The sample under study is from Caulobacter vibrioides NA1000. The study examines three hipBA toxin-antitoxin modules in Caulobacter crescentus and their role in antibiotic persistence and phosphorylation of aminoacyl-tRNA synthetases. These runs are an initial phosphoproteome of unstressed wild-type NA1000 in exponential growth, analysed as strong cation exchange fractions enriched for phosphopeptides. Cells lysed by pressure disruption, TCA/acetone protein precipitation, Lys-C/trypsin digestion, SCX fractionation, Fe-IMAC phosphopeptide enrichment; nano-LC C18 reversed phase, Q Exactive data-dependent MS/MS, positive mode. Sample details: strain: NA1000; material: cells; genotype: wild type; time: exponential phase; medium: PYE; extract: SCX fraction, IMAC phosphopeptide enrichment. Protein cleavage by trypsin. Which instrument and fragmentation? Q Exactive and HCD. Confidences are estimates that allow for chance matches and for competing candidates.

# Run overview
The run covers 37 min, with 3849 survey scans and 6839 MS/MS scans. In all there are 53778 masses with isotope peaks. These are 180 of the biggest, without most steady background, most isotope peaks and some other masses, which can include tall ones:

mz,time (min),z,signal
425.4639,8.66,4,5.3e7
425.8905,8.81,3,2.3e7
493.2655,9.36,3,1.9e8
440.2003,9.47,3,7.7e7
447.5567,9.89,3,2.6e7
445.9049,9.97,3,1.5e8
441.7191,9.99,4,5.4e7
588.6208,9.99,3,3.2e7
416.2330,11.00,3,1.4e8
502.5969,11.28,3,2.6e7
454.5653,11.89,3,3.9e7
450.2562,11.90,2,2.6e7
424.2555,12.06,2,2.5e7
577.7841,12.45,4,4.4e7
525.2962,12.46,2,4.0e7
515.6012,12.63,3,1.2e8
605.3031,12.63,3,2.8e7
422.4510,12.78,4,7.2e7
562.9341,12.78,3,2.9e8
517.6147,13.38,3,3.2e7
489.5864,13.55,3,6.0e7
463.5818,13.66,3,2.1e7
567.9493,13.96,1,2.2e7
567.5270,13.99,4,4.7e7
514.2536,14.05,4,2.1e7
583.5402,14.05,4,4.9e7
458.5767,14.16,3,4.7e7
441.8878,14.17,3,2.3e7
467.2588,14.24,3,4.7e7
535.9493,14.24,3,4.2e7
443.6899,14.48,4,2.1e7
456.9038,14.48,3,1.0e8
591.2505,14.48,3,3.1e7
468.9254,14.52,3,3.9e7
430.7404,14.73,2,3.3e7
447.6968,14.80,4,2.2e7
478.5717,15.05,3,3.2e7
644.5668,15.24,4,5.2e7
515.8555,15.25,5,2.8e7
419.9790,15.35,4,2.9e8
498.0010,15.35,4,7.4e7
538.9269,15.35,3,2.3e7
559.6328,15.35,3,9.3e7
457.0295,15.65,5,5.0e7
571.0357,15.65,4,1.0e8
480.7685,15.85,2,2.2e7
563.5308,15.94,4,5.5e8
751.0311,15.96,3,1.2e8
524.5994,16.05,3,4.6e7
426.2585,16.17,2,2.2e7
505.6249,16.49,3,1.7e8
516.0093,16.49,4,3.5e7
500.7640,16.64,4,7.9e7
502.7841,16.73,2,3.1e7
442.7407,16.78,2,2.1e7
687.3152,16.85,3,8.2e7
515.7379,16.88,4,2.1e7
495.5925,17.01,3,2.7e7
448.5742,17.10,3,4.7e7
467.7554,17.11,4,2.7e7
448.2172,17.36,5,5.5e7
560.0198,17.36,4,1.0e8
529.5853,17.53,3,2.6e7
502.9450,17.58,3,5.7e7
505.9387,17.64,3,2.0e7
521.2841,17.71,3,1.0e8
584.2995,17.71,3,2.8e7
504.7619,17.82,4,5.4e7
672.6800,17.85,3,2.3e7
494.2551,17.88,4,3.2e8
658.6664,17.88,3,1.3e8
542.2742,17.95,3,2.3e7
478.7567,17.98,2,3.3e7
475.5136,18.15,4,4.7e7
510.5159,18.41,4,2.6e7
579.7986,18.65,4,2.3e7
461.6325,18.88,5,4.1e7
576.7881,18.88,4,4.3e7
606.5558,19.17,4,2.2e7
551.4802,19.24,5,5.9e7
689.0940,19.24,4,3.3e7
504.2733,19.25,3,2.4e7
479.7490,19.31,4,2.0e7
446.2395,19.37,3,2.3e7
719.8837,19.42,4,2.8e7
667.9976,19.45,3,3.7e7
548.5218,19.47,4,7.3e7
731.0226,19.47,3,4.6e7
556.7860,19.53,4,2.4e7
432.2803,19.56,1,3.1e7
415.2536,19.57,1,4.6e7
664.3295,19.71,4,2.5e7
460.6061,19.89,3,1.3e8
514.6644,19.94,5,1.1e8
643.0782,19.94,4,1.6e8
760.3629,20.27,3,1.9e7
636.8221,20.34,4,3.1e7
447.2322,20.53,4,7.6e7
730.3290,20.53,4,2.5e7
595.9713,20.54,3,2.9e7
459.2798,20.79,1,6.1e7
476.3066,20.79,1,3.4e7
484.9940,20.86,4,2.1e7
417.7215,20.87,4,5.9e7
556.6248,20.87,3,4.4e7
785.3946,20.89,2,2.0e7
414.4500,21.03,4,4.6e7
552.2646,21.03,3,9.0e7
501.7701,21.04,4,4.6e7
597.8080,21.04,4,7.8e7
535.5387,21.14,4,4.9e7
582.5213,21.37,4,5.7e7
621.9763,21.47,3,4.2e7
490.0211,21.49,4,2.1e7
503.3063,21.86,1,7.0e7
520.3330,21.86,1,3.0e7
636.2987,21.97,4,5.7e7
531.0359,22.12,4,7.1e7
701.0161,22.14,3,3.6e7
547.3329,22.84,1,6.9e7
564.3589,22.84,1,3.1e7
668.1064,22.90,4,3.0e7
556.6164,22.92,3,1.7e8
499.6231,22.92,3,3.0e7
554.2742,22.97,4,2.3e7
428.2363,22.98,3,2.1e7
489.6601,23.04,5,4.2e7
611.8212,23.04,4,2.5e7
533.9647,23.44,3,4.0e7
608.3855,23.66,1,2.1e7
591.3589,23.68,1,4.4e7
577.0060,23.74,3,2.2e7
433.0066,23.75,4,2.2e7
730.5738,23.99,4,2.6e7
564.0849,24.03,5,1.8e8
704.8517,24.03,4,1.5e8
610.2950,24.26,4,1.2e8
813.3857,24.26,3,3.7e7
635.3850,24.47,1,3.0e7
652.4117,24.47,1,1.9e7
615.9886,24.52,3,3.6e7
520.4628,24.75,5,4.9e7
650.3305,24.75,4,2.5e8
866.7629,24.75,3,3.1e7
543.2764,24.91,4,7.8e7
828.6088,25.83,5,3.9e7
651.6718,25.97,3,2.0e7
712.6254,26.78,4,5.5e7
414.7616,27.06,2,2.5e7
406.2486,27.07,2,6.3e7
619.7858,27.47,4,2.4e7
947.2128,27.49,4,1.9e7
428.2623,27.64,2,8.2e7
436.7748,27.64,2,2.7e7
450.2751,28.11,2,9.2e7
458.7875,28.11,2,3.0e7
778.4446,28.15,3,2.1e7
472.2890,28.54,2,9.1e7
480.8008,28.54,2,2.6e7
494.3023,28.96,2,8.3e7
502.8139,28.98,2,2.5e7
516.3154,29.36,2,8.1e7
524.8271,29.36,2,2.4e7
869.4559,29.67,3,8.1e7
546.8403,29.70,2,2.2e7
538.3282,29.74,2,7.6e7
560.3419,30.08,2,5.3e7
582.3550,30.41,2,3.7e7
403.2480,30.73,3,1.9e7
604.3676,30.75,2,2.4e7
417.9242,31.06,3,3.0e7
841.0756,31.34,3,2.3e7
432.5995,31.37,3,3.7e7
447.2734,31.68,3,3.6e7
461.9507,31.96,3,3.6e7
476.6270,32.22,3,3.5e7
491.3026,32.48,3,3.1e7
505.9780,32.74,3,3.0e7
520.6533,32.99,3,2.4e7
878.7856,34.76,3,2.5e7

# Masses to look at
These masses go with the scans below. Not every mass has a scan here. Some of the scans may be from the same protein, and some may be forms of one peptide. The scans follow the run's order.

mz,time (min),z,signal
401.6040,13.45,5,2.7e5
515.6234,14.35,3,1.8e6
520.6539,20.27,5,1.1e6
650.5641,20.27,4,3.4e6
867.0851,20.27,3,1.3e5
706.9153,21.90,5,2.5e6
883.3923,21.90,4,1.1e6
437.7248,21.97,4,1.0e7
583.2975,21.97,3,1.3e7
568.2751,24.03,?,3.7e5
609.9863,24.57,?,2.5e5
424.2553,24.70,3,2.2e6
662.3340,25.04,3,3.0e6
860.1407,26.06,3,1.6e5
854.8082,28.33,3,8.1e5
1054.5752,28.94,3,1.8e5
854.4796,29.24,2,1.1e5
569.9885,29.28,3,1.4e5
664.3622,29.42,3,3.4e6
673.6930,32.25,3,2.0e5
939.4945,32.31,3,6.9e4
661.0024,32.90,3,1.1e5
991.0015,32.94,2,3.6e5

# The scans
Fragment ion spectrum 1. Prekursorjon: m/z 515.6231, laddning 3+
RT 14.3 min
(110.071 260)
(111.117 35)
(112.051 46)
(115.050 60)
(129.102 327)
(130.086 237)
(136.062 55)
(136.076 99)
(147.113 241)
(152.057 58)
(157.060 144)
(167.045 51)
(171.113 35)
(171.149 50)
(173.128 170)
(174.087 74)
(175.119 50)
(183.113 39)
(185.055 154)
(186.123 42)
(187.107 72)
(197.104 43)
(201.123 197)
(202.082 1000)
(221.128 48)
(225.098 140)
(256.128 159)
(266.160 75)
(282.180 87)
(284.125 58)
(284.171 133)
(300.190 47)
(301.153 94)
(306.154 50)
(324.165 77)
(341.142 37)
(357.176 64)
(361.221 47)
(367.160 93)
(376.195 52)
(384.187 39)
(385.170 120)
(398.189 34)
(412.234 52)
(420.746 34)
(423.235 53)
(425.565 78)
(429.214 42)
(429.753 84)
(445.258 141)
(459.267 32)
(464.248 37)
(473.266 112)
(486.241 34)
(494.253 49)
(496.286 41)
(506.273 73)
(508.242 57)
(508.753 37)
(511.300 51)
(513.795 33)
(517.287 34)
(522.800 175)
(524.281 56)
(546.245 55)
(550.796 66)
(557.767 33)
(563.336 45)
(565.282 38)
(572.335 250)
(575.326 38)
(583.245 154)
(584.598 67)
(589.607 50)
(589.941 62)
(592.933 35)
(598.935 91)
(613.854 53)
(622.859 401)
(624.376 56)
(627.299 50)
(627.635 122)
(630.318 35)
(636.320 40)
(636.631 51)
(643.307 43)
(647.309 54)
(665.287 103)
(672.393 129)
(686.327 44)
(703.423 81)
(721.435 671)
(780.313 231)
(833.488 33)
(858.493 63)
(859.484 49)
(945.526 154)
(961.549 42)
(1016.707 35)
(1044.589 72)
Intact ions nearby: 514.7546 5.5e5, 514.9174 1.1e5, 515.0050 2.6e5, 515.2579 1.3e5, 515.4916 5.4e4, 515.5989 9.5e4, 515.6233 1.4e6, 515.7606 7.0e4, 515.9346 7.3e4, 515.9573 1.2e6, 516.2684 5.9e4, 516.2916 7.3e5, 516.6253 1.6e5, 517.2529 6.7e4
Labelled peaks:
| m/z | ion |
|---|---|
| 147.113 | y1 |
| 284.171 | y2 |
| 412.234 | y3 |
| 511.300 | y4 |
| 624.376 | y5 |
| 721.435 | y6 |
| 361.221 | y6++ |
| 858.493 | y7 |
| 429.753 | y7++ |
| 945.526 | y8 |
| 473.266 | y8++ |
| 1044.589 | y9 |
| 522.800 | y9++ |
| 572.335 | y10++ |
| 622.859 | y11++ |
| 672.393 | y12++ |
| 202.082 | b2 |
| 301.153 | b3 |
| 129.102 | y1-H2O |
| 130.086 | y1-NH3 |
| 266.160 | y2-H2O |
| 513.795 | y9-H2O++ |
| 613.854 | y11-H2O++ |
| 185.055 | b2-NH3 |
| 284.125 | b3-NH3 |
| 384.187 | b4-H2O |
| 385.170 | b4-NH3 |
| 174.087 | a2 |
| 173.128 | internal VT-CO |
| 183.113 | internal VT-H2O |
| 187.107 | internal VS |
| 197.104 | internal SH-CO |
| 201.123 | internal VT |
| 225.098 | internal SH |
| 282.180 | internal VTV-H2O |
| 300.190 | internal VTV |
| 306.154 | internal VSH-H2O |
| 324.165 | internal VSH |
| 423.235 | internal VVSH |
| 575.326 | internal PLVQH |
| 110.071 | H immonium |
Candidate: SNVTVVSHPLVQHK
Conf.: 99%
Source protein: Uracil phosphoribosyltransferase (upp, B8GYP3)

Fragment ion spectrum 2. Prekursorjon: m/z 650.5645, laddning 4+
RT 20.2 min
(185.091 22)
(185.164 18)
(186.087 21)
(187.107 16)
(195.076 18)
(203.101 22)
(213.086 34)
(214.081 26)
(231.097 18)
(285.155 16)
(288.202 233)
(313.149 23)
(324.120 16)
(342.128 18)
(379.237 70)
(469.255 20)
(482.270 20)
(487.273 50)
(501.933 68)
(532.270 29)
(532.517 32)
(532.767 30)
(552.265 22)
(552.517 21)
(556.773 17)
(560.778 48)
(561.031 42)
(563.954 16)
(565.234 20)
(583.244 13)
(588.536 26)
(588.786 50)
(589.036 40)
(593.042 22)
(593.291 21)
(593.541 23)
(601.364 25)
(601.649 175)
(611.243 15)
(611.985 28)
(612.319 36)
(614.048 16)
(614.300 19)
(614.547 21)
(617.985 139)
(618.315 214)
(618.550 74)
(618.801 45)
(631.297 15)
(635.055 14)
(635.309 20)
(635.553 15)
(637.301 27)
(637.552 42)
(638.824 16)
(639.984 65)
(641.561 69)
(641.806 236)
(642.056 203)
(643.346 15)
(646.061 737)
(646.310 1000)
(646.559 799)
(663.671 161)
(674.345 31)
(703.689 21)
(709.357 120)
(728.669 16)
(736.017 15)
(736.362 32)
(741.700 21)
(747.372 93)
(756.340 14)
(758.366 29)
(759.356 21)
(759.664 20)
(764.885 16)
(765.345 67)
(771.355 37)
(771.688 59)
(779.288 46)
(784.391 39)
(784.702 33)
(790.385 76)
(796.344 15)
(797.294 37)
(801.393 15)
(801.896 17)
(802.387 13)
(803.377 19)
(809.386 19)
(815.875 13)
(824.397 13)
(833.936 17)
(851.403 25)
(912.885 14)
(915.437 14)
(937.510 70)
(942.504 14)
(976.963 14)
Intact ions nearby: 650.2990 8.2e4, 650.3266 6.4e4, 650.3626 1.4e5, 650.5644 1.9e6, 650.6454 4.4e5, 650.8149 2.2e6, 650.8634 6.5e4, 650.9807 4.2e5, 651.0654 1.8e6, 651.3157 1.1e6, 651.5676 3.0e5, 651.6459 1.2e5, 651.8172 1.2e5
Labelled peaks:
| m/z | ion |
|---|---|
| 288.202 | y2 |
| 601.364 | y5 |
| 379.237 | y6++ |
| 487.273 | y8++ |
| 638.824 | y11++ |
| 674.345 | y12++ |
| 501.933 | y13+++ |
| 563.954 | y15+++ |
| 601.649 | y16+++ |
| 663.671 | y18+++ |
| 709.357 | y19+++ |
| 747.372 | y20+++ |
| 560.778 | y20++++ |
| 790.385 | y21+++ |
| 593.042 | y21++++ |
| 231.097 | b2 |
| 611.243 | b5 |
| 771.355 | b21+++ |
| 801.393 | y14-NH3++ |
| 213.086 | b2-H2O |
| 342.128 | b3-H2O |
| 779.288 | b7-H2O |
| 912.885 | b17-H2O++ |
| 203.101 | a2 |
| 583.244 | a5 |
| 646.061 | precursor-H2O++++ |
| 646.310 | precursor-NH3++++ |
| 561.031 | y20++++ 13C |
| 593.291 | y21++++ 13C |
| 593.541 | y21++++ 13C2 |
| 646.559 | precursor-NH3++++ 13C |
| 771.688 | b21+++ 13C |
| 801.896 | y14-NH3++ 13C |
Candidate: ETENHADLADRASSETDRALELR
Conf.: 99%
Source protein: RNA polymerase-binding transcription factor DksA (dksA, B8H0C0)

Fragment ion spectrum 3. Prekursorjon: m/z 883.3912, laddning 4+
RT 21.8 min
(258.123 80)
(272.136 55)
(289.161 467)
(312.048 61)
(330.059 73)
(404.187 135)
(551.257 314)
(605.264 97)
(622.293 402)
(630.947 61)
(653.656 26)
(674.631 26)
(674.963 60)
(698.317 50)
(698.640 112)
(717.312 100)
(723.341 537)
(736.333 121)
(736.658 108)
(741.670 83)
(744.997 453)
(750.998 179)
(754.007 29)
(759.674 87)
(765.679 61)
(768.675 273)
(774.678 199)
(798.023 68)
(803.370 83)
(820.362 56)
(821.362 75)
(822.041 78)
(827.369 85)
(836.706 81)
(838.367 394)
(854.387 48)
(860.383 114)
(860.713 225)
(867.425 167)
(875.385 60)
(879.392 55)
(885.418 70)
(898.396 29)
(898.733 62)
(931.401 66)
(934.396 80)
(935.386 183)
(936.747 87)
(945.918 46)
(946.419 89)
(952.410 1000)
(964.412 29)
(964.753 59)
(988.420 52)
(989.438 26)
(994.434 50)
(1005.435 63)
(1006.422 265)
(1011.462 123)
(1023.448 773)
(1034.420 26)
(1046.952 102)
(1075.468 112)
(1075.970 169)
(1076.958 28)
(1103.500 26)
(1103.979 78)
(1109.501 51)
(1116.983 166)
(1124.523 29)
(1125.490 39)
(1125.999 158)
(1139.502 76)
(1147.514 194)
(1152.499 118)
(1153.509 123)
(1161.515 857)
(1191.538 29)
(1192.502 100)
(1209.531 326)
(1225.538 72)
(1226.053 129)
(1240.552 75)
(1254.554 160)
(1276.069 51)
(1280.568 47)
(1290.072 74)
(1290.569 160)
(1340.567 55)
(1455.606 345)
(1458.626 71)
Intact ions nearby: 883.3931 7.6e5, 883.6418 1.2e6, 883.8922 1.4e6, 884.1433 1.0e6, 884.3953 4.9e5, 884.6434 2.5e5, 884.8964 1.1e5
Labelled peaks:
| m/z | ion |
|---|---|
| 289.161 | y2 |
| 404.187 | y3 |
| 551.257 | y4 |
| 622.293 | y5 |
| 723.341 | y6 |
| 838.367 | y7 |
| 952.410 | y8 |
| 1023.448 | y9 |
| 1209.531 | y10 |
| 605.264 | y10++ |
| 1280.568 | y11 |
| 803.370 | b7 |
| 1340.567 | b12 |
| 1455.606 | b13 |
| 945.918 | b17++ |
| 630.947 | b17+++ |
| 674.631 | b18+++ |
| 1046.952 | b19++ |
| 698.317 | b19+++ |
| 1075.468 | b20++ |
| 717.312 | b20+++ |
| 1125.999 | b21++ |
| 750.998 | b21+++ |
| 1161.515 | b22++ |
| 774.678 | b22+++ |
| 1254.554 | b23++ |
| 836.706 | b23+++ |
| 1290.072 | b24++ |
| 860.383 | b24+++ |
| 898.396 | b25+++ |
| 936.747 | b26+++ |
| 272.136 | y2-NH3 |
| 820.362 | y7-H2O |
| 934.396 | y8-H2O |
| 935.386 | y8-NH3 |
| 1005.435 | y9-H2O |
| 1006.422 | y9-NH3 |
| 1192.502 | y10-NH3 |
| 1116.983 | b21-H2O++ |
| 1152.499 | b22-H2O++ |
| 258.123 | internal AW |
| 674.963 | b18+++ 13C |
| 860.713 | b24+++ 13C |
| 898.733 | b25+++ 13C |
| 946.419 | b17++ 13C |
| 1075.970 | b20++ 13C |
| 1290.569 | b24++ 13C |
Candidate: LMASERDYSASEDHRAAMAGTAWANDTAFDNR
Conf.: 99%
Source protein: TonB-dependent outer membrane receptor (CCNA_01034, A0A0H3C8G9)

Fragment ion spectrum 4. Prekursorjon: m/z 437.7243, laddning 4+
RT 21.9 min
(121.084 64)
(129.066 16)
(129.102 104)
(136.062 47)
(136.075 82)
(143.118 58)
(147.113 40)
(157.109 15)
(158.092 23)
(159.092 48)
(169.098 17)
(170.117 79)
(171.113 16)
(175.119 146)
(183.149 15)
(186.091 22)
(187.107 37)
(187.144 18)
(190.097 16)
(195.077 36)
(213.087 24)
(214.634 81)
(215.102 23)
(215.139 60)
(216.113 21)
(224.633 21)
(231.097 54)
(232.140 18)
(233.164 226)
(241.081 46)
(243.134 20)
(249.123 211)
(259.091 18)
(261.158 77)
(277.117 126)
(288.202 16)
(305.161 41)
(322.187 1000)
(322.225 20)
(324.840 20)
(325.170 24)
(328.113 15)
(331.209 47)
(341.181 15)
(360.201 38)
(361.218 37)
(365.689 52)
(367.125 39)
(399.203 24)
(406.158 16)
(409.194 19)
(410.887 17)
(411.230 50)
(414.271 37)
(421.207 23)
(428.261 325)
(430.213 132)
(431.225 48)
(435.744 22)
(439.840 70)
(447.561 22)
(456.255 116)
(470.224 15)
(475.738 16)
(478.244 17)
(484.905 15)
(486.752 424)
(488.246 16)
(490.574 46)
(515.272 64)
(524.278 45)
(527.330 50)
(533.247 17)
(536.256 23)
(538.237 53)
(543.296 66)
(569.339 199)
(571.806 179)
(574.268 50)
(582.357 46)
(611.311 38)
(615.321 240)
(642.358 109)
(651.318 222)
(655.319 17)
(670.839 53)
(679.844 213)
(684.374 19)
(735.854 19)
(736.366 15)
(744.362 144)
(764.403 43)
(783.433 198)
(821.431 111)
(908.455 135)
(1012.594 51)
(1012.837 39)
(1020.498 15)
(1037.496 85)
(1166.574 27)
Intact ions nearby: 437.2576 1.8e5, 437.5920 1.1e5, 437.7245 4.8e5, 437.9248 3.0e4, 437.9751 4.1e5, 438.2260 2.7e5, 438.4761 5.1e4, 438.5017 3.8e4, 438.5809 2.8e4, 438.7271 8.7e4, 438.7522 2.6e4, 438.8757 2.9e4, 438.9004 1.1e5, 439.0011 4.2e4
Labelled peaks:
| m/z | ion |
|---|---|
| 175.119 | y1 |
| 322.187 | y2 |
| 574.268 | y4 |
| 365.689 | y5++ |
| 430.213 | y6++ |
| 486.752 | y7++ |
| 324.840 | y7+++ |
| 543.296 | y8++ |
| 571.806 | y9++ |
| 615.321 | y10++ |
| 679.844 | y11++ |
| 744.362 | y12++ |
| 261.158 | b2 |
| 157.109 | y1-H2O |
| 158.092 | y1-NH3 |
| 305.161 | y2-NH3 |
| 421.207 | y6-H2O++ |
| 478.244 | y7-NH3++ |
| 670.839 | y11-H2O++ |
| 735.854 | y12-NH3++ |
| 233.164 | a2 |
| 143.118 | internal GI-CO |
| 171.113 | internal GI |
| 215.139 | internal IE-CO |
| 231.097 | internal EE-CO |
| 241.081 | internal EE-H2O |
| 243.134 | internal IE |
| 249.123 | internal FE-CO |
| 259.091 | internal EE |
| 277.117 | internal FE |
| 406.158 | internal FEE |
| 409.194 | internal RHD |
| 538.237 | internal ERHD |
Candidate: LFEESGIIERHDFR
Conf.: 99%
Source protein: Ferric uptake regulation protein (fur, A0A0H3C2M1)
Probable second peptide in the scan: RLGEIVDVPVGR/3 at m/z 437.26, with y2 232.140, y3 331.209, y4 428.261, b4 456.255, y5 527.330, b5 569.339, y6 642.358, b7 783.433

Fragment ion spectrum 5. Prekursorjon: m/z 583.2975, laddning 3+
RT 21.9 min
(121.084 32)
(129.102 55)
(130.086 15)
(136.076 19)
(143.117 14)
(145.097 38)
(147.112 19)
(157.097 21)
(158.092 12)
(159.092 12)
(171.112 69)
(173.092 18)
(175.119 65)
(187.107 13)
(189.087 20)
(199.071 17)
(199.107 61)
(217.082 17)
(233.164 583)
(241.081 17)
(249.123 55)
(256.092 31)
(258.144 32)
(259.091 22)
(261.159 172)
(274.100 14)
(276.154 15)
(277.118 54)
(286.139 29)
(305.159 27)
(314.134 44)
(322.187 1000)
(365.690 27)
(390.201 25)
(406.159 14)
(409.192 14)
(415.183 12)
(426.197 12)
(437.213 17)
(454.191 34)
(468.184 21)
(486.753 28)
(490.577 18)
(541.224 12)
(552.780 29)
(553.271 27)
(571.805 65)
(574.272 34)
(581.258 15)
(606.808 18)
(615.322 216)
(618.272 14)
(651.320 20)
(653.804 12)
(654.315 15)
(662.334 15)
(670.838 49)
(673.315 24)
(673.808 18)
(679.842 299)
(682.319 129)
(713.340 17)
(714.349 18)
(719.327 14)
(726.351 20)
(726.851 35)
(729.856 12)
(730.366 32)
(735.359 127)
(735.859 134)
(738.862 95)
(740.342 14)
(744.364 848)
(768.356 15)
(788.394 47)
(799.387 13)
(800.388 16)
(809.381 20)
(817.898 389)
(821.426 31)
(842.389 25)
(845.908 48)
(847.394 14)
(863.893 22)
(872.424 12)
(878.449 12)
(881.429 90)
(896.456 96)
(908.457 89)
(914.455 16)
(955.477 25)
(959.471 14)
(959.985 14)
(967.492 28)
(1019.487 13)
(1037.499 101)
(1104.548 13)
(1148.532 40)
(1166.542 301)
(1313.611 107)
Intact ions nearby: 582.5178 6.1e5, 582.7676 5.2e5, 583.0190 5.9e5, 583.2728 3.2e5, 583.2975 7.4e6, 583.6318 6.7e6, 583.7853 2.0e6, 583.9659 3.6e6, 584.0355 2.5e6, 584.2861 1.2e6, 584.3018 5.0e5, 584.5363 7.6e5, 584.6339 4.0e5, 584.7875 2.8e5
The same neutral mass as scan 4, in a different charge state and at about the same time. Shared peaks include that scan's y2, y4, y5++, y7++, y9++, y10++, y11++ and y12++.
Labelled peaks:
| m/z | ion |
|---|---|
| 175.119 | y1 |
| 322.187 | y2 |
| 437.213 | y3 |
| 574.272 | y4 |
| 730.366 | y5 |
| 365.690 | y5++ |
| 486.753 | y7++ |
| 571.805 | y9++ |
| 615.322 | y10++ |
| 679.842 | y11++ |
| 744.364 | y12++ |
| 817.898 | y13++ |
| 261.159 | b2 |
| 390.201 | b3 |
| 158.092 | y1-NH3 |
| 305.159 | y2-NH3 |
| 713.340 | y5-NH3 |
| 842.389 | y6-NH3 |
| 955.477 | y7-NH3 |
| 606.808 | y10-NH3++ |
| 670.838 | y11-H2O++ |
| 735.359 | y12-H2O++ |
| 809.381 | y13-NH3++ |
| 233.164 | a2 |
| 143.117 | internal GI-CO |
| 171.112 | internal GI |
| 189.087 | internal ES-CO |
| 199.071 | internal ES-H2O |
| 217.082 | internal ES |
| 241.081 | internal EE-H2O |
| 249.123 | internal FE-CO |
| 258.144 | internal SGI |
| 259.091 | internal EE |
| 277.118 | internal FE |
| 406.159 | internal FEE |
| 409.192 | internal RHD |
| 735.859 | y12-H2O++ 13C |
Candidate: LFEESGIIERHDFR
Conf.: 99%
Source protein: Ferric uptake regulation protein (fur, A0A0H3C2M1)

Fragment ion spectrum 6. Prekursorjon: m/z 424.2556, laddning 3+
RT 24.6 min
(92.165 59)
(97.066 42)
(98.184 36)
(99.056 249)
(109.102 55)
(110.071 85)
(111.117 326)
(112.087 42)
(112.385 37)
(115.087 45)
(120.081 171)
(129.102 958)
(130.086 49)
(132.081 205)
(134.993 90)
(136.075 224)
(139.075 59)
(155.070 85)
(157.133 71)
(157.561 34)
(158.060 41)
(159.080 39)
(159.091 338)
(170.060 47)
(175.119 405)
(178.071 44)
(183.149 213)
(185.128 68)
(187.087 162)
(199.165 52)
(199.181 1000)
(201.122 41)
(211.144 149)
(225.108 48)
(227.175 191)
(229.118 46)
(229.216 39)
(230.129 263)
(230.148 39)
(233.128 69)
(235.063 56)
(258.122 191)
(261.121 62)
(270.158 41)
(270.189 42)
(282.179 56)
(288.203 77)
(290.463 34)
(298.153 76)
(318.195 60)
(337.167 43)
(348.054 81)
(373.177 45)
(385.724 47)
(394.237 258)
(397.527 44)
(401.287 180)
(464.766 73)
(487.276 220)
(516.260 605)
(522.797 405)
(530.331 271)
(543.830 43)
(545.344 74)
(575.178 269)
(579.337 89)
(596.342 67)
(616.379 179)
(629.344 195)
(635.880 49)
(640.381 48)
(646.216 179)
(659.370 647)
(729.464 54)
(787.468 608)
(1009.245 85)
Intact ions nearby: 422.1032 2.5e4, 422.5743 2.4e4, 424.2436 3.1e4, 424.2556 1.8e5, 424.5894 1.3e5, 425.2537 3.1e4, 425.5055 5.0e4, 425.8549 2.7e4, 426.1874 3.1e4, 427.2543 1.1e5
Labelled peaks:
| m/z | ion |
|---|---|
| 175.119 | y1 |
| 288.203 | y2 |
| 401.287 | y3 |
| 530.331 | y4 |
| 659.370 | y5 |
| 787.468 | y6 |
| 394.237 | y6++ |
| 487.276 | y7++ |
| 522.797 | y8++ |
| 579.337 | y9++ |
| 227.175 | b2 |
| 385.724 | y6-NH3++ |
| 199.181 | a2 |
| 635.880 | precursor++ |
| 157.133 | internal LA-CO |
| 185.128 | internal LA |
| 230.129 | internal AW-CO |
| 258.122 | internal AW |
| 112.087 | R-NH3 immonium |
| 159.091 | W immonium |
Candidate: LLAWKEEILR
Conf.: 99%
Source protein: RNA polymerase-binding transcription factor DksA (dksA, B8H0C0)

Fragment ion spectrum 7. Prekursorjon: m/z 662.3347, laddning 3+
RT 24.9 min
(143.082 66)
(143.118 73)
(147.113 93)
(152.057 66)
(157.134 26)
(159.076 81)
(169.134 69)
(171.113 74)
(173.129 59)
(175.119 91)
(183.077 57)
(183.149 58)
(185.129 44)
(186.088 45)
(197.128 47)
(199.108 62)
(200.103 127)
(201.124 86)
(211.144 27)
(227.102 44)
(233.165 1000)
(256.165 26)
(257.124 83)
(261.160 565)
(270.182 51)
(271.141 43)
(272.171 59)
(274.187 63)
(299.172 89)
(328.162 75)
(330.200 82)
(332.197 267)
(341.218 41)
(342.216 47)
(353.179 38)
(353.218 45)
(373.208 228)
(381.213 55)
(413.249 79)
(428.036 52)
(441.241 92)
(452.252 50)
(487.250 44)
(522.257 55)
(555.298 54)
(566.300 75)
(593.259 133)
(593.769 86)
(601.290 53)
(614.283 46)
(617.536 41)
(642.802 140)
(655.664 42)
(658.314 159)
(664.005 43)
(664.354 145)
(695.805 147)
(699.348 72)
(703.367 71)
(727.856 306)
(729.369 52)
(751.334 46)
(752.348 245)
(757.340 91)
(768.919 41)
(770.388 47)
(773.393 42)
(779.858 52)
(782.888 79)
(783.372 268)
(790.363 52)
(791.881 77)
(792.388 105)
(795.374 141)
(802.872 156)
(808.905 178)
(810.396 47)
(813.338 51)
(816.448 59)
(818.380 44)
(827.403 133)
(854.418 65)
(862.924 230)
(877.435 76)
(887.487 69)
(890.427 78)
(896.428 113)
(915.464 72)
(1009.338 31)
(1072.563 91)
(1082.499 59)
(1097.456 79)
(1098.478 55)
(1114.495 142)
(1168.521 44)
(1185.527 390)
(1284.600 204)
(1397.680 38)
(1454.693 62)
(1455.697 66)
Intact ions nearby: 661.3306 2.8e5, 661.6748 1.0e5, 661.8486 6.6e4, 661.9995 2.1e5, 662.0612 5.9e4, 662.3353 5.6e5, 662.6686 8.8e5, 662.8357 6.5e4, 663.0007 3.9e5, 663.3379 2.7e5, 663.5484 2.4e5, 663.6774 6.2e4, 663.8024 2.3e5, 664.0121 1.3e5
Labelled peaks:
| m/z | ion |
|---|---|
| 147.113 | y1 |
| 373.208 | y3 |
| 487.250 | y4 |
| 601.290 | y5 |
| 658.314 | y6 |
| 795.374 | y7 |
| 896.428 | y8 |
| 1114.495 | y9 |
| 1185.527 | y10 |
| 1284.600 | y11 |
| 642.802 | y11++ |
| 1397.680 | y12 |
| 699.348 | y12++ |
| 1454.693 | y13 |
| 727.856 | y13++ |
| 791.881 | y14++ |
| 827.403 | y15++ |
| 862.924 | y16++ |
| 261.160 | b2 |
| 332.197 | b3 |
| 1097.456 | y9-NH3 |
| 782.888 | y14-H2O++ |
| 783.372 | y14-NH3++ |
| 854.418 | y16-NH3++ |
| 233.165 | a2 |
| 143.082 | internal AA |
| 143.118 | internal GL-CO |
| 157.134 | internal LA-CO |
| 171.113 | internal GL |
| 185.129 | internal LA |
| 186.088 | internal QG |
| 199.108 | internal PE-CO |
| 200.103 | internal AQ |
| 227.102 | internal PE |
| 256.165 | internal LAA |
| 257.124 | internal AQG |
| 270.182 | internal GLV |
| 271.141 | internal AAQ |
| 299.172 | internal QGL |
| 328.162 | internal AAQG |
| 341.218 | internal GLVA |
| 792.388 | y14++ 13C |
| 1455.697 | y13 13C |
Candidate: FLAAQGLVAW(diox)THGNNPEK
Conf.: 90%
Source protein: Small ribosomal subunit protein bS16 (rpsP, B8GVS9)

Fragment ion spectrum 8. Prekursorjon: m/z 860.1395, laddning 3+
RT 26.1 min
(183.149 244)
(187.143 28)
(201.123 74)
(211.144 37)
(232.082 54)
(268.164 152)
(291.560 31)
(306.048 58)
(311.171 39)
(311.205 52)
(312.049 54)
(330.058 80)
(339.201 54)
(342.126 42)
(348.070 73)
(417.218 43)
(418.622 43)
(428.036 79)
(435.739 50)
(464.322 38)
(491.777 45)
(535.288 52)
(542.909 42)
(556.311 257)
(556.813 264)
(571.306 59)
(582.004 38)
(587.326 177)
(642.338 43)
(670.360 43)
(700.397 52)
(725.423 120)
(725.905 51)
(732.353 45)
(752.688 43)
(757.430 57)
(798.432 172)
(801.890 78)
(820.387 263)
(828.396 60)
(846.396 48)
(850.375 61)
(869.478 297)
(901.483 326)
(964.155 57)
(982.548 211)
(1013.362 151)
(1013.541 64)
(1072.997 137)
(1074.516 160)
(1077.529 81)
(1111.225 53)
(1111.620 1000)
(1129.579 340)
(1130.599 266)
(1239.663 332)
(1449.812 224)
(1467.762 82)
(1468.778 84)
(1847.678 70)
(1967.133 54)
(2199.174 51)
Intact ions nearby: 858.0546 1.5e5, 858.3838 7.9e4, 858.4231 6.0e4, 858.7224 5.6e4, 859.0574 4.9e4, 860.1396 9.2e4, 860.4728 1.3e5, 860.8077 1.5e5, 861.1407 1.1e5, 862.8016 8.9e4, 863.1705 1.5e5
Labelled peaks:
| m/z | ion |
|---|---|
| 417.218 | y3 |
| 587.326 | y5 |
| 700.397 | y6 |
| 757.430 | y7 |
| 901.483 | y9 |
| 1111.620 | y11 |
| 556.311 | y11++ |
| 1239.663 | y13 |
| 1449.812 | y15 |
| 725.423 | y15++ |
| 571.306 | b5 |
| 798.432 | b8 |
| 869.478 | b9 |
| 982.548 | b10 |
| 491.777 | b10++ |
| 1129.579 | b11 |
| 670.360 | b13++ |
| 1467.762 | b15 |
| 183.149 | internal PL-CO |
| 211.144 | internal PL |
| 268.164 | internal PLG |
| 339.201 | internal PLGA |
| 556.813 | y11++ 13C |
| 1468.778 | b15 13C |
Candidate: KLEEAGAVAIM(ox)PLGAPIGSGLGIQNR
Conf.: 90%
Source protein: Thiazole synthase (thiG, B8GWN0)

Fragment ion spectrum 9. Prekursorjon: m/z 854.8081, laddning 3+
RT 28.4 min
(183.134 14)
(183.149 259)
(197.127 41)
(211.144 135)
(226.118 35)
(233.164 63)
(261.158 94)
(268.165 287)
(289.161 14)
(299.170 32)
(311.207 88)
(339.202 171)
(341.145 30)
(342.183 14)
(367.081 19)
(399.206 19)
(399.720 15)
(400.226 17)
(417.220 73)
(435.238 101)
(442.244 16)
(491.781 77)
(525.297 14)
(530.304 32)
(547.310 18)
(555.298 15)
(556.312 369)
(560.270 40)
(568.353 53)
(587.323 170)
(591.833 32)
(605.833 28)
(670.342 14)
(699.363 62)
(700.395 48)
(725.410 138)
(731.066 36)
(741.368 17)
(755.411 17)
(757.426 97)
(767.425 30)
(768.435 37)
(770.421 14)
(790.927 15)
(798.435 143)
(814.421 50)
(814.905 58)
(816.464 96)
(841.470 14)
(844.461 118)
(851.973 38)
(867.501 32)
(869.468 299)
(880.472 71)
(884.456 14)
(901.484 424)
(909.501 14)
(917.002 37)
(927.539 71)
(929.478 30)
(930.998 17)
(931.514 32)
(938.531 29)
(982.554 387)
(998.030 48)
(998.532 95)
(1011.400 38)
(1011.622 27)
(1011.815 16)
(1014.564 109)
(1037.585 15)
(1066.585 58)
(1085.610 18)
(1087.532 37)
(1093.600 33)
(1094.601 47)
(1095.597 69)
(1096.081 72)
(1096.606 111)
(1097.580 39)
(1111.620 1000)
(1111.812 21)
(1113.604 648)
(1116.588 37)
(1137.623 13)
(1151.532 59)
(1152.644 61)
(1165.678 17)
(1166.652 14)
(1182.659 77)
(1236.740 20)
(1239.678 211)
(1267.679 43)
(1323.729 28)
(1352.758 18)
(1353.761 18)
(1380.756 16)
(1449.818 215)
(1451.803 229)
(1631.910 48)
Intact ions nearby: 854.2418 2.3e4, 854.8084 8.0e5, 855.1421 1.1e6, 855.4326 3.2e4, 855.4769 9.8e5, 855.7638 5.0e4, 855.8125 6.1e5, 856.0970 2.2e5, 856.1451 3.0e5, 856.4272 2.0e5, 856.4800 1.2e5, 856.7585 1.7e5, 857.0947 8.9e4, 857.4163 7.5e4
Against scan 8, this peptide measures about 15.99 Da lighter. Shared peaks include that scan's y5, y7, y9, y11, y11++, y13, y15 and y15++. Moved by the same mass: that scan's b11 to 1113.604.
Labelled peaks:
| m/z | ion |
|---|---|
| 289.161 | y2 |
| 417.220 | y3 |
| 530.304 | y4 |
| 587.323 | y5 |
| 757.426 | y7 |
| 844.461 | y8 |
| 901.484 | y9 |
| 1014.564 | y10 |
| 1111.620 | y11 |
| 556.312 | y11++ |
| 1182.659 | y12 |
| 591.833 | y12++ |
| 1239.678 | y13 |
| 1352.758 | y14 |
| 1449.818 | y15 |
| 725.410 | y15++ |
| 790.927 | y16++ |
| 1096.606 | y23++ |
| 699.363 | b7 |
| 798.435 | b8 |
| 399.720 | b8++ |
| 869.468 | b9 |
| 435.238 | b9++ |
| 982.554 | b10 |
| 491.781 | b10++ |
| 1113.604 | b11 |
| 605.833 | b12++ |
| 1323.729 | b13 |
| 1380.756 | b14 |
| 1451.803 | b15 |
| 1137.623 | b24++ |
| 399.206 | y3-H2O |
| 884.456 | y9-NH3 |
| 442.244 | y9-H2O++ |
| 1093.600 | y11-H2O |
| 1094.601 | y11-NH3 |
| 547.310 | y11-H2O++ |
| 1095.597 | b11-H2O |
| 841.470 | a9 |
| 183.149 | internal PL-CO |
| 211.144 | internal PL |
| 226.118 | internal GAP |
| 268.165 | internal PLG |
| 299.170 | internal GIQ |
| 339.202 | internal PLGA |
| 342.183 | internal IMP |
| 1353.761 | y14 13C |
Candidate: KLEEAGAVAIMPLGAPIGSGLGIQNR
Conf.: 99%
Source protein: Thiazole synthase (thiG, B8GWN0)
Probable second peptide in the scan: SRFNLPVLPAGDFPVM(ox)SSDGLSSR/3 at m/z 855.76, with b8 927.539, y11 1151.532, b11 1152.644, b12 1267.679

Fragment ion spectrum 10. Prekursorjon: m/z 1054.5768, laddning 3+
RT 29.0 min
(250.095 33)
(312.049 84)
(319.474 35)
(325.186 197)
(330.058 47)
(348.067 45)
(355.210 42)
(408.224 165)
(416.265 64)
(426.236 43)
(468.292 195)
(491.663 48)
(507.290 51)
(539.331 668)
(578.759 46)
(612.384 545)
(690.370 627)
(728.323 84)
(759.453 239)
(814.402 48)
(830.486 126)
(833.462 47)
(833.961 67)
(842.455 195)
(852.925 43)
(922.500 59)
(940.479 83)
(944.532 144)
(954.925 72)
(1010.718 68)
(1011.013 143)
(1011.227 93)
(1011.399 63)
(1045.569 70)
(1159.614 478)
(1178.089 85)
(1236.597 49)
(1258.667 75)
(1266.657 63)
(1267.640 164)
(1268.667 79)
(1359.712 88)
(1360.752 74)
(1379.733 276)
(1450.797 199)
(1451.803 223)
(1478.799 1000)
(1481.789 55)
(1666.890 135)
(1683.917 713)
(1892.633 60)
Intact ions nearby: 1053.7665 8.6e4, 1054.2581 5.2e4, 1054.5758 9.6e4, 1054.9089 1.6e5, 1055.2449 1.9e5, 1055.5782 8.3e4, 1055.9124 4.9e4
Labelled peaks:
| m/z | ion |
|---|---|
| 416.265 | y4 |
| 612.384 | y6 |
| 759.453 | y7 |
| 830.486 | y8 |
| 944.532 | y9 |
| 1045.569 | y10 |
| 1159.614 | y11 |
| 1258.667 | y12 |
| 1359.712 | y13 |
| 1683.917 | y16 |
| 842.455 | y16++ |
| 355.210 | b3 |
| 468.292 | b4 |
| 539.331 | b5 |
| 922.500 | b9 |
| 1266.657 | b12 |
| 1379.733 | b13 |
| 690.370 | b13++ |
| 1478.799 | b14 |
| 1666.890 | y16-NH3 |
| 833.462 | y16-H2O++ |
| 833.961 | y16-NH3++ |
| 1450.797 | a14 |
| 325.186 | internal PVQ |
| 426.236 | internal PVQT |
| 1451.803 | a14 13C |
Candidate: (fo)-RAVLAPGTQTENLVPVQTVNTNAFPVAGIR
Conf.: 70%
Source protein: TonB-dependent outer membrane receptor (CCNA_01034, A0A0H3C8G9), if the peptide is right

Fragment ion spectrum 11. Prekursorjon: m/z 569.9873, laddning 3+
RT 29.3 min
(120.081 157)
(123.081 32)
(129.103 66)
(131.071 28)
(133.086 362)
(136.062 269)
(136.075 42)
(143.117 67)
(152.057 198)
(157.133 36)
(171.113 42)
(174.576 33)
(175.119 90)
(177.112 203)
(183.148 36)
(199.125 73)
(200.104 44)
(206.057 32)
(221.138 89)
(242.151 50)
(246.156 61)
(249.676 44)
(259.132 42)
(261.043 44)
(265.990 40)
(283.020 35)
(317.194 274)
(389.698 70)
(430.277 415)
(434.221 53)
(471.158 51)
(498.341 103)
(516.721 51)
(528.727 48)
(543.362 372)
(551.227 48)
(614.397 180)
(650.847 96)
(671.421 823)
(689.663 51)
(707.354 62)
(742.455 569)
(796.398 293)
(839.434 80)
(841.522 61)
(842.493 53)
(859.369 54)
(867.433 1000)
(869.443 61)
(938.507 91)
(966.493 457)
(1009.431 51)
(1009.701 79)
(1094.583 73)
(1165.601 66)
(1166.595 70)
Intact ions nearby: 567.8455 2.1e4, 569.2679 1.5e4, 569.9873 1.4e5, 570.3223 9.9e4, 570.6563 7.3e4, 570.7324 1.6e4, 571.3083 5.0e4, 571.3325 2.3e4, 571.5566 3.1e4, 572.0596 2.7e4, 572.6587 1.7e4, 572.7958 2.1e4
Labelled peaks:
| m/z | ion |
|---|---|
| 175.119 | y1 |
| 246.156 | y2 |
| 317.194 | y3 |
| 430.277 | y4 |
| 543.362 | y5 |
| 614.397 | y6 |
| 671.421 | y7 |
| 742.455 | y8 |
| 841.522 | y9 |
| 796.398 | b8 |
| 867.433 | b9 |
| 434.221 | b9++ |
| 966.493 | b10 |
| 1165.601 | b13 |
| 707.354 | b7-H2O |
| 389.698 | b8-H2O++ |
| 839.434 | a9 |
| 938.507 | a10 |
| 143.117 | internal LG-CO |
| 171.113 | internal LG |
| 200.104 | internal AGA |
| 242.151 | internal AAV |
| 1166.595 | b13 13C |
Candidate: (pyro)-QLGGRETAAVAGAILAAR
Conf.: 99%
Source protein: Nicotinate-nucleotide--dimethylbenzimidazole phosphoribosyltransferase (CCNA_01367, A0A0H3C745)

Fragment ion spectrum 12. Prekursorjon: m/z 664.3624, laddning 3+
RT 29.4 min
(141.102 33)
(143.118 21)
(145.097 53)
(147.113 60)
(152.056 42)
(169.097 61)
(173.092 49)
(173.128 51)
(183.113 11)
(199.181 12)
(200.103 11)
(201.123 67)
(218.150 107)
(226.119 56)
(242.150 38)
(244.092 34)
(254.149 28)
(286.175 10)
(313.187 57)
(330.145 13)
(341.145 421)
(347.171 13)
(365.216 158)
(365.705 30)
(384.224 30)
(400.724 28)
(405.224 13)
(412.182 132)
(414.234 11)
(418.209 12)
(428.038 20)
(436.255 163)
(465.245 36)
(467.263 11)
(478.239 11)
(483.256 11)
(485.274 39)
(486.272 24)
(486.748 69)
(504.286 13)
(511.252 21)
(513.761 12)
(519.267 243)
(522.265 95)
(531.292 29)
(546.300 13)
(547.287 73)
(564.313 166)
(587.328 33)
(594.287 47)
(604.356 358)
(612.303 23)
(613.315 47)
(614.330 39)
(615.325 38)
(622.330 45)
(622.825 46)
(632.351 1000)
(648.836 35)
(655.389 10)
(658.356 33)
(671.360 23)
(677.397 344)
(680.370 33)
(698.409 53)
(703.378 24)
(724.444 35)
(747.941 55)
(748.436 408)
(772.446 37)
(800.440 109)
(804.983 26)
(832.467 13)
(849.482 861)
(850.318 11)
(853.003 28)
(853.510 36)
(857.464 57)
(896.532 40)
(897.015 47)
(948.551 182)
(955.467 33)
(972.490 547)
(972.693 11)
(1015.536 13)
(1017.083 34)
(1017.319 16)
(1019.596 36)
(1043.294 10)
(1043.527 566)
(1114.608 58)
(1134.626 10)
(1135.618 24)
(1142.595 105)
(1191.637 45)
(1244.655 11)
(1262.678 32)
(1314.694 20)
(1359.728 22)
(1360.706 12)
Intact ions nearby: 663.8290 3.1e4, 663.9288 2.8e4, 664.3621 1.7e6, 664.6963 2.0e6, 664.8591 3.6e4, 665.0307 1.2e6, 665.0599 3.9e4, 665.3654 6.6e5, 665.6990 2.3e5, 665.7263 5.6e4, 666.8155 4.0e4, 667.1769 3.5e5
Labelled peaks:
| m/z | ion |
|---|---|
| 147.113 | y1 |
| 218.150 | y2 |
| 365.216 | y3 |
| 183.113 | y3++ |
| 436.255 | y4 |
| 564.313 | y5 |
| 677.397 | y6 |
| 748.436 | y7 |
| 849.482 | y8 |
| 948.551 | y9 |
| 1019.596 | y10 |
| 1191.637 | y12 |
| 1262.678 | y13 |
| 1359.728 | y14 |
| 680.370 | y14++ |
| 405.224 | b3 |
| 519.267 | b4 |
| 632.351 | b5 |
| 800.440 | b7 |
| 400.724 | b7++ |
| 857.464 | b8 |
| 972.490 | b9 |
| 486.748 | b9++ |
| 1043.527 | b10 |
| 522.265 | b10++ |
| 1142.595 | b11 |
| 622.330 | b12++ |
| 201.123 | y2-NH3 |
| 547.287 | y5-NH3 |
| 1244.655 | y13-H2O |
| 671.360 | y14-H2O++ |
| 615.325 | b5-NH3 |
| 955.467 | b9-NH3 |
| 478.239 | b9-NH3++ |
| 613.315 | b12-H2O++ |
| 648.836 | b13-H2O++ |
| 604.356 | a5 |
| 772.446 | a7 |
| 1015.536 | a10 |
| 658.356 | precursor-H2O+++ |
| 141.102 | internal PA-CO |
| 145.097 | internal TA-CO |
| 169.097 | internal PA |
| 173.092 | internal TA |
| 200.103 | internal QA |
| 226.119 | internal PAG |
| 242.150 | internal LQ |
| 244.092 | internal AGD |
| 286.175 | internal TAL |
| 313.187 | internal ALQ |
| 341.145 | internal PAGD |
| 347.171 | internal QAF |
| 384.224 | internal ALQA |
| 412.182 | internal PAGDA |
| 414.234 | internal TALQ |
| 418.209 | internal QAFA |
| 511.252 | internal PAGDAV |
Candidate: RTFNIPAGDAVTALQAFAK
Conf.: 99%
Source protein: TonB-dependent outer membrane receptor (CCNA_01034, A0A0H3C8G9)

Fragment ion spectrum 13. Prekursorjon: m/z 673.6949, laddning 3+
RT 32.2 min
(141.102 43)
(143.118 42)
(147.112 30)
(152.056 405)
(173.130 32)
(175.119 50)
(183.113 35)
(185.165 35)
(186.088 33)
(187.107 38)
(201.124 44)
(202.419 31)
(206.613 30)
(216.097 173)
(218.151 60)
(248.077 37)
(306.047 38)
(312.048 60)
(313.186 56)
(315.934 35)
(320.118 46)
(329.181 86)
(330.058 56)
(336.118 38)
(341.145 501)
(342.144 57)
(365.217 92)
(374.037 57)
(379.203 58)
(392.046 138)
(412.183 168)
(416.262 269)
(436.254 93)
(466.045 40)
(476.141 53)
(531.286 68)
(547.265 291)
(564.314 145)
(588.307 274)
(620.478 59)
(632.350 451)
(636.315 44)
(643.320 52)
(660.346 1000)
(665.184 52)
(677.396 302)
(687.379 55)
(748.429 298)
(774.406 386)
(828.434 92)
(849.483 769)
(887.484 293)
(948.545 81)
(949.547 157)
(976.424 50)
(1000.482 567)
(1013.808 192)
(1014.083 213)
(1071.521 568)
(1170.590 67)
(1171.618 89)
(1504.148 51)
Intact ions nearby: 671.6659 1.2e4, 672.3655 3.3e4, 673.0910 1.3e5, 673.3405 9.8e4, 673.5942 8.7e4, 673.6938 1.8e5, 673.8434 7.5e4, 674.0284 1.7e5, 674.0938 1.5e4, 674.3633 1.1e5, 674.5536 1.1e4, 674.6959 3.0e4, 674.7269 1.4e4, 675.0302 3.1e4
Against scan 12, the neutral mass is about 28.00 Da heavier. Recurring here: scan 12's y3, y3++, y4, y5, y6, y7, y8 and y9. Shifted by that mass: scan 12's b4 to 547.265, b5 to 660.346, b7 to 828.434, b9 to 1000.482, b10 to 1071.521.
Labelled peaks:
| m/z | ion |
|---|---|
| 147.112 | y1 |
| 218.151 | y2 |
| 365.217 | y3 |
| 183.113 | y3++ |
| 436.254 | y4 |
| 564.314 | y5 |
| 677.396 | y6 |
| 748.429 | y7 |
| 849.483 | y8 |
| 948.545 | y9 |
| 547.265 | b4 |
| 660.346 | b5 |
| 379.203 | b6++ |
| 828.434 | b7 |
| 1000.482 | b9 |
| 1071.521 | b10 |
| 1170.590 | b11 |
| 636.315 | b12++ |
| 201.124 | y2-NH3 |
| 643.320 | b5-NH3 |
| 632.350 | a5 |
| 313.186 | internal ALQ |
| 341.145 | internal PAGD |
| 412.183 | internal PAGDA |
Candidate: (fo)-RTFNIPAGDAVTALQAFAK
Conf.: 75%
Source protein: TonB-dependent outer membrane receptor (CCNA_01034, A0A0H3C8G9), if the peptide is right

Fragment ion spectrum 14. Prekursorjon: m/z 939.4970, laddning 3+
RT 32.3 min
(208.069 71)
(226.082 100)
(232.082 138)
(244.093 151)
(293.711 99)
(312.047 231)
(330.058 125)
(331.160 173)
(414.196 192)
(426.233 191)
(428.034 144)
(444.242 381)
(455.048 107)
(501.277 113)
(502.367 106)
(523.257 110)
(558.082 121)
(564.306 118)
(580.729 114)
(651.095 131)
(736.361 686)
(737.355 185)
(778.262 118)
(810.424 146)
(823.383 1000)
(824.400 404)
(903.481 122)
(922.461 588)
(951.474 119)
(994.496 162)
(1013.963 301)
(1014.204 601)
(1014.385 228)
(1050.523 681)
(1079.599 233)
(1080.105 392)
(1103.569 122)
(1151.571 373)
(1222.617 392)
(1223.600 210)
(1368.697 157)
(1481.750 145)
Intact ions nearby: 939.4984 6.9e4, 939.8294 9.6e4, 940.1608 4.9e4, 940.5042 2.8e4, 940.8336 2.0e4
Labelled peaks:
| m/z | ion |
|---|---|
| 564.306 | y4 |
| 736.361 | y6 |
| 823.383 | y7 |
| 922.461 | y8 |
| 1050.523 | y10 |
| 1151.571 | y11 |
| 1222.617 | y12 |
| 331.160 | b4 |
| 444.242 | b5 |
| 1368.697 | b14 |
| 426.233 | b5-H2O |
| 244.093 | internal QD |
| 414.196 | internal VGEQ |
Candidate: TTGALPVTVVGEQDIIATGAVSGDELFR
Conf.: 90%
Source protein: TonB-dependent outer membrane receptor (CCNA_01034, A0A0H3C8G9)

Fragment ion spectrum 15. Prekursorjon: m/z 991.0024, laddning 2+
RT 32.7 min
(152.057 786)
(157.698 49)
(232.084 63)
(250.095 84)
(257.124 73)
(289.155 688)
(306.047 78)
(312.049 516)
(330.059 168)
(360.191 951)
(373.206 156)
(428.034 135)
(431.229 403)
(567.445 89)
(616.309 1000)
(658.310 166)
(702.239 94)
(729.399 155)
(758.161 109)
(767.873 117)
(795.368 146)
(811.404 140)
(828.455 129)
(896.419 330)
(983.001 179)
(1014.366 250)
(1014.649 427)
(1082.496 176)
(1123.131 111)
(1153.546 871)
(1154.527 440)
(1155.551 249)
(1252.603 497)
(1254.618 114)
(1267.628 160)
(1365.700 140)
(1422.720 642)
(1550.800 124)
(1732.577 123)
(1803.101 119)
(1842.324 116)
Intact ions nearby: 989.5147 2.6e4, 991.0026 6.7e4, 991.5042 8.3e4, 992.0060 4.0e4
Compared with scan 7, the neutral mass is about 3.99 Da lighter. Recurring here: that scan's y3, y6, y7 and y8.
Labelled peaks:
| m/z | ion |
|---|---|
| 373.206 | y3 |
| 658.310 | y6 |
| 795.368 | y7 |
| 896.419 | y8 |
| 1082.496 | y9 |
| 1153.546 | y10 |
| 1252.603 | y11 |
| 1365.700 | y12 |
| 1422.720 | y13 |
| 1550.800 | y14 |
| 811.404 | y15++ |
| 289.155 | b2 |
| 360.191 | b3 |
| 431.229 | b4 |
| 616.309 | b6 |
| 729.399 | b7 |
| 828.455 | b8 |
| 257.124 | internal AQG |
Candidate: (fo)-FLAAQGLVAWTHGNNPEK
Conf.: 85%
Source protein: Small ribosomal subunit protein bS16 (rpsP, B8GVS9)

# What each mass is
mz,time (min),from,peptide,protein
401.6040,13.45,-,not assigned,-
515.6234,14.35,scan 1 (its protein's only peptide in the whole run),SNVTVVSHPLVQHK,upp (rests on one peptide)
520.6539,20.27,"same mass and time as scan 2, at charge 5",ETENHADLADRASSETDRALELR,dksA
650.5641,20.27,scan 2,ETENHADLADRASSETDRALELR,dksA
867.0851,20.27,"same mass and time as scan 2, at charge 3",ETENHADLADRASSETDRALELR,dksA
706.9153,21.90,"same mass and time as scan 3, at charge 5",LMASERDYSASEDHRAAMAGTAWANDTAFDNR,TonB-dependent outer membrane receptor (A0A0H3C8G9)
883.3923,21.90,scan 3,LMASERDYSASEDHRAAMAGTAWANDTAFDNR,TonB-dependent outer membrane receptor (A0A0H3C8G9)
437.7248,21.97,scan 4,LFEESGIIERHDFR,fur
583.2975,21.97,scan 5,LFEESGIIERHDFR,fur
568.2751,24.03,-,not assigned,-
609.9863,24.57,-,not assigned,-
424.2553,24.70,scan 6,LLAWKEEILR,dksA
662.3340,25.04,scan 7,FLAAQGLVAW(diox)THGNNPEK,rpsP
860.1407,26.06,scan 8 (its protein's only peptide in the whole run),KLEEAGAVAIM(ox)PLGAPIGSGLGIQNR,thiG (rests on one peptide)
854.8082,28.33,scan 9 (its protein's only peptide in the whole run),KLEEAGAVAIMPLGAPIGSGLGIQNR,thiG (rests on one peptide)
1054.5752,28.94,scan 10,(fo)-RAVLAPGTQTENLVPVQTVNTNAFPVAGIR (uncertain),"TonB-dependent outer membrane receptor (A0A0H3C8G9), if the peptide is right"
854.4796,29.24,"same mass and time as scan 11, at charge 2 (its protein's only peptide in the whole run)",(pyro)-QLGGRETAAVAGAILAAR,Nicotinate-nucleotide--dimethylbenzimidazole phosphoribosyltransferase (A0A0H3C745) (rests on one peptide)
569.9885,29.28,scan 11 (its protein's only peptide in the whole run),(pyro)-QLGGRETAAVAGAILAAR,Nicotinate-nucleotide--dimethylbenzimidazole phosphoribosyltransferase (A0A0H3C745) (rests on one peptide)
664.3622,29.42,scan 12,RTFNIPAGDAVTALQAFAK,TonB-dependent outer membrane receptor (A0A0H3C8G9)
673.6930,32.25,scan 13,(fo)-RTFNIPAGDAVTALQAFAK (uncertain),"TonB-dependent outer membrane receptor (A0A0H3C8G9), if the peptide is right"
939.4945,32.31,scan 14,TTGALPVTVVGEQDIIATGAVSGDELFR,TonB-dependent outer membrane receptor (A0A0H3C8G9)
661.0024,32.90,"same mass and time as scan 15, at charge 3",(fo)-FLAAQGLVAWTHGNNPEK,rpsP
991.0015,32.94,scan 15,(fo)-FLAAQGLVAWTHGNNPEK,rpsP

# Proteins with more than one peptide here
- Scans 2 and 6: 2 peptides of RNA polymerase-binding transcription factor DksA (dksA, B8H0C0). These scans cover residues 34-43 and 55-77 of its 142 residues.
- Scans 3, 12 and 14: 3 peptides of TonB-dependent outer membrane receptor (CCNA_01034, A0A0H3C8G9). These scans cover residues 34-52, 144-171 and 325-356 of its 1094 residues. Scans 10 and 13 may belong here too.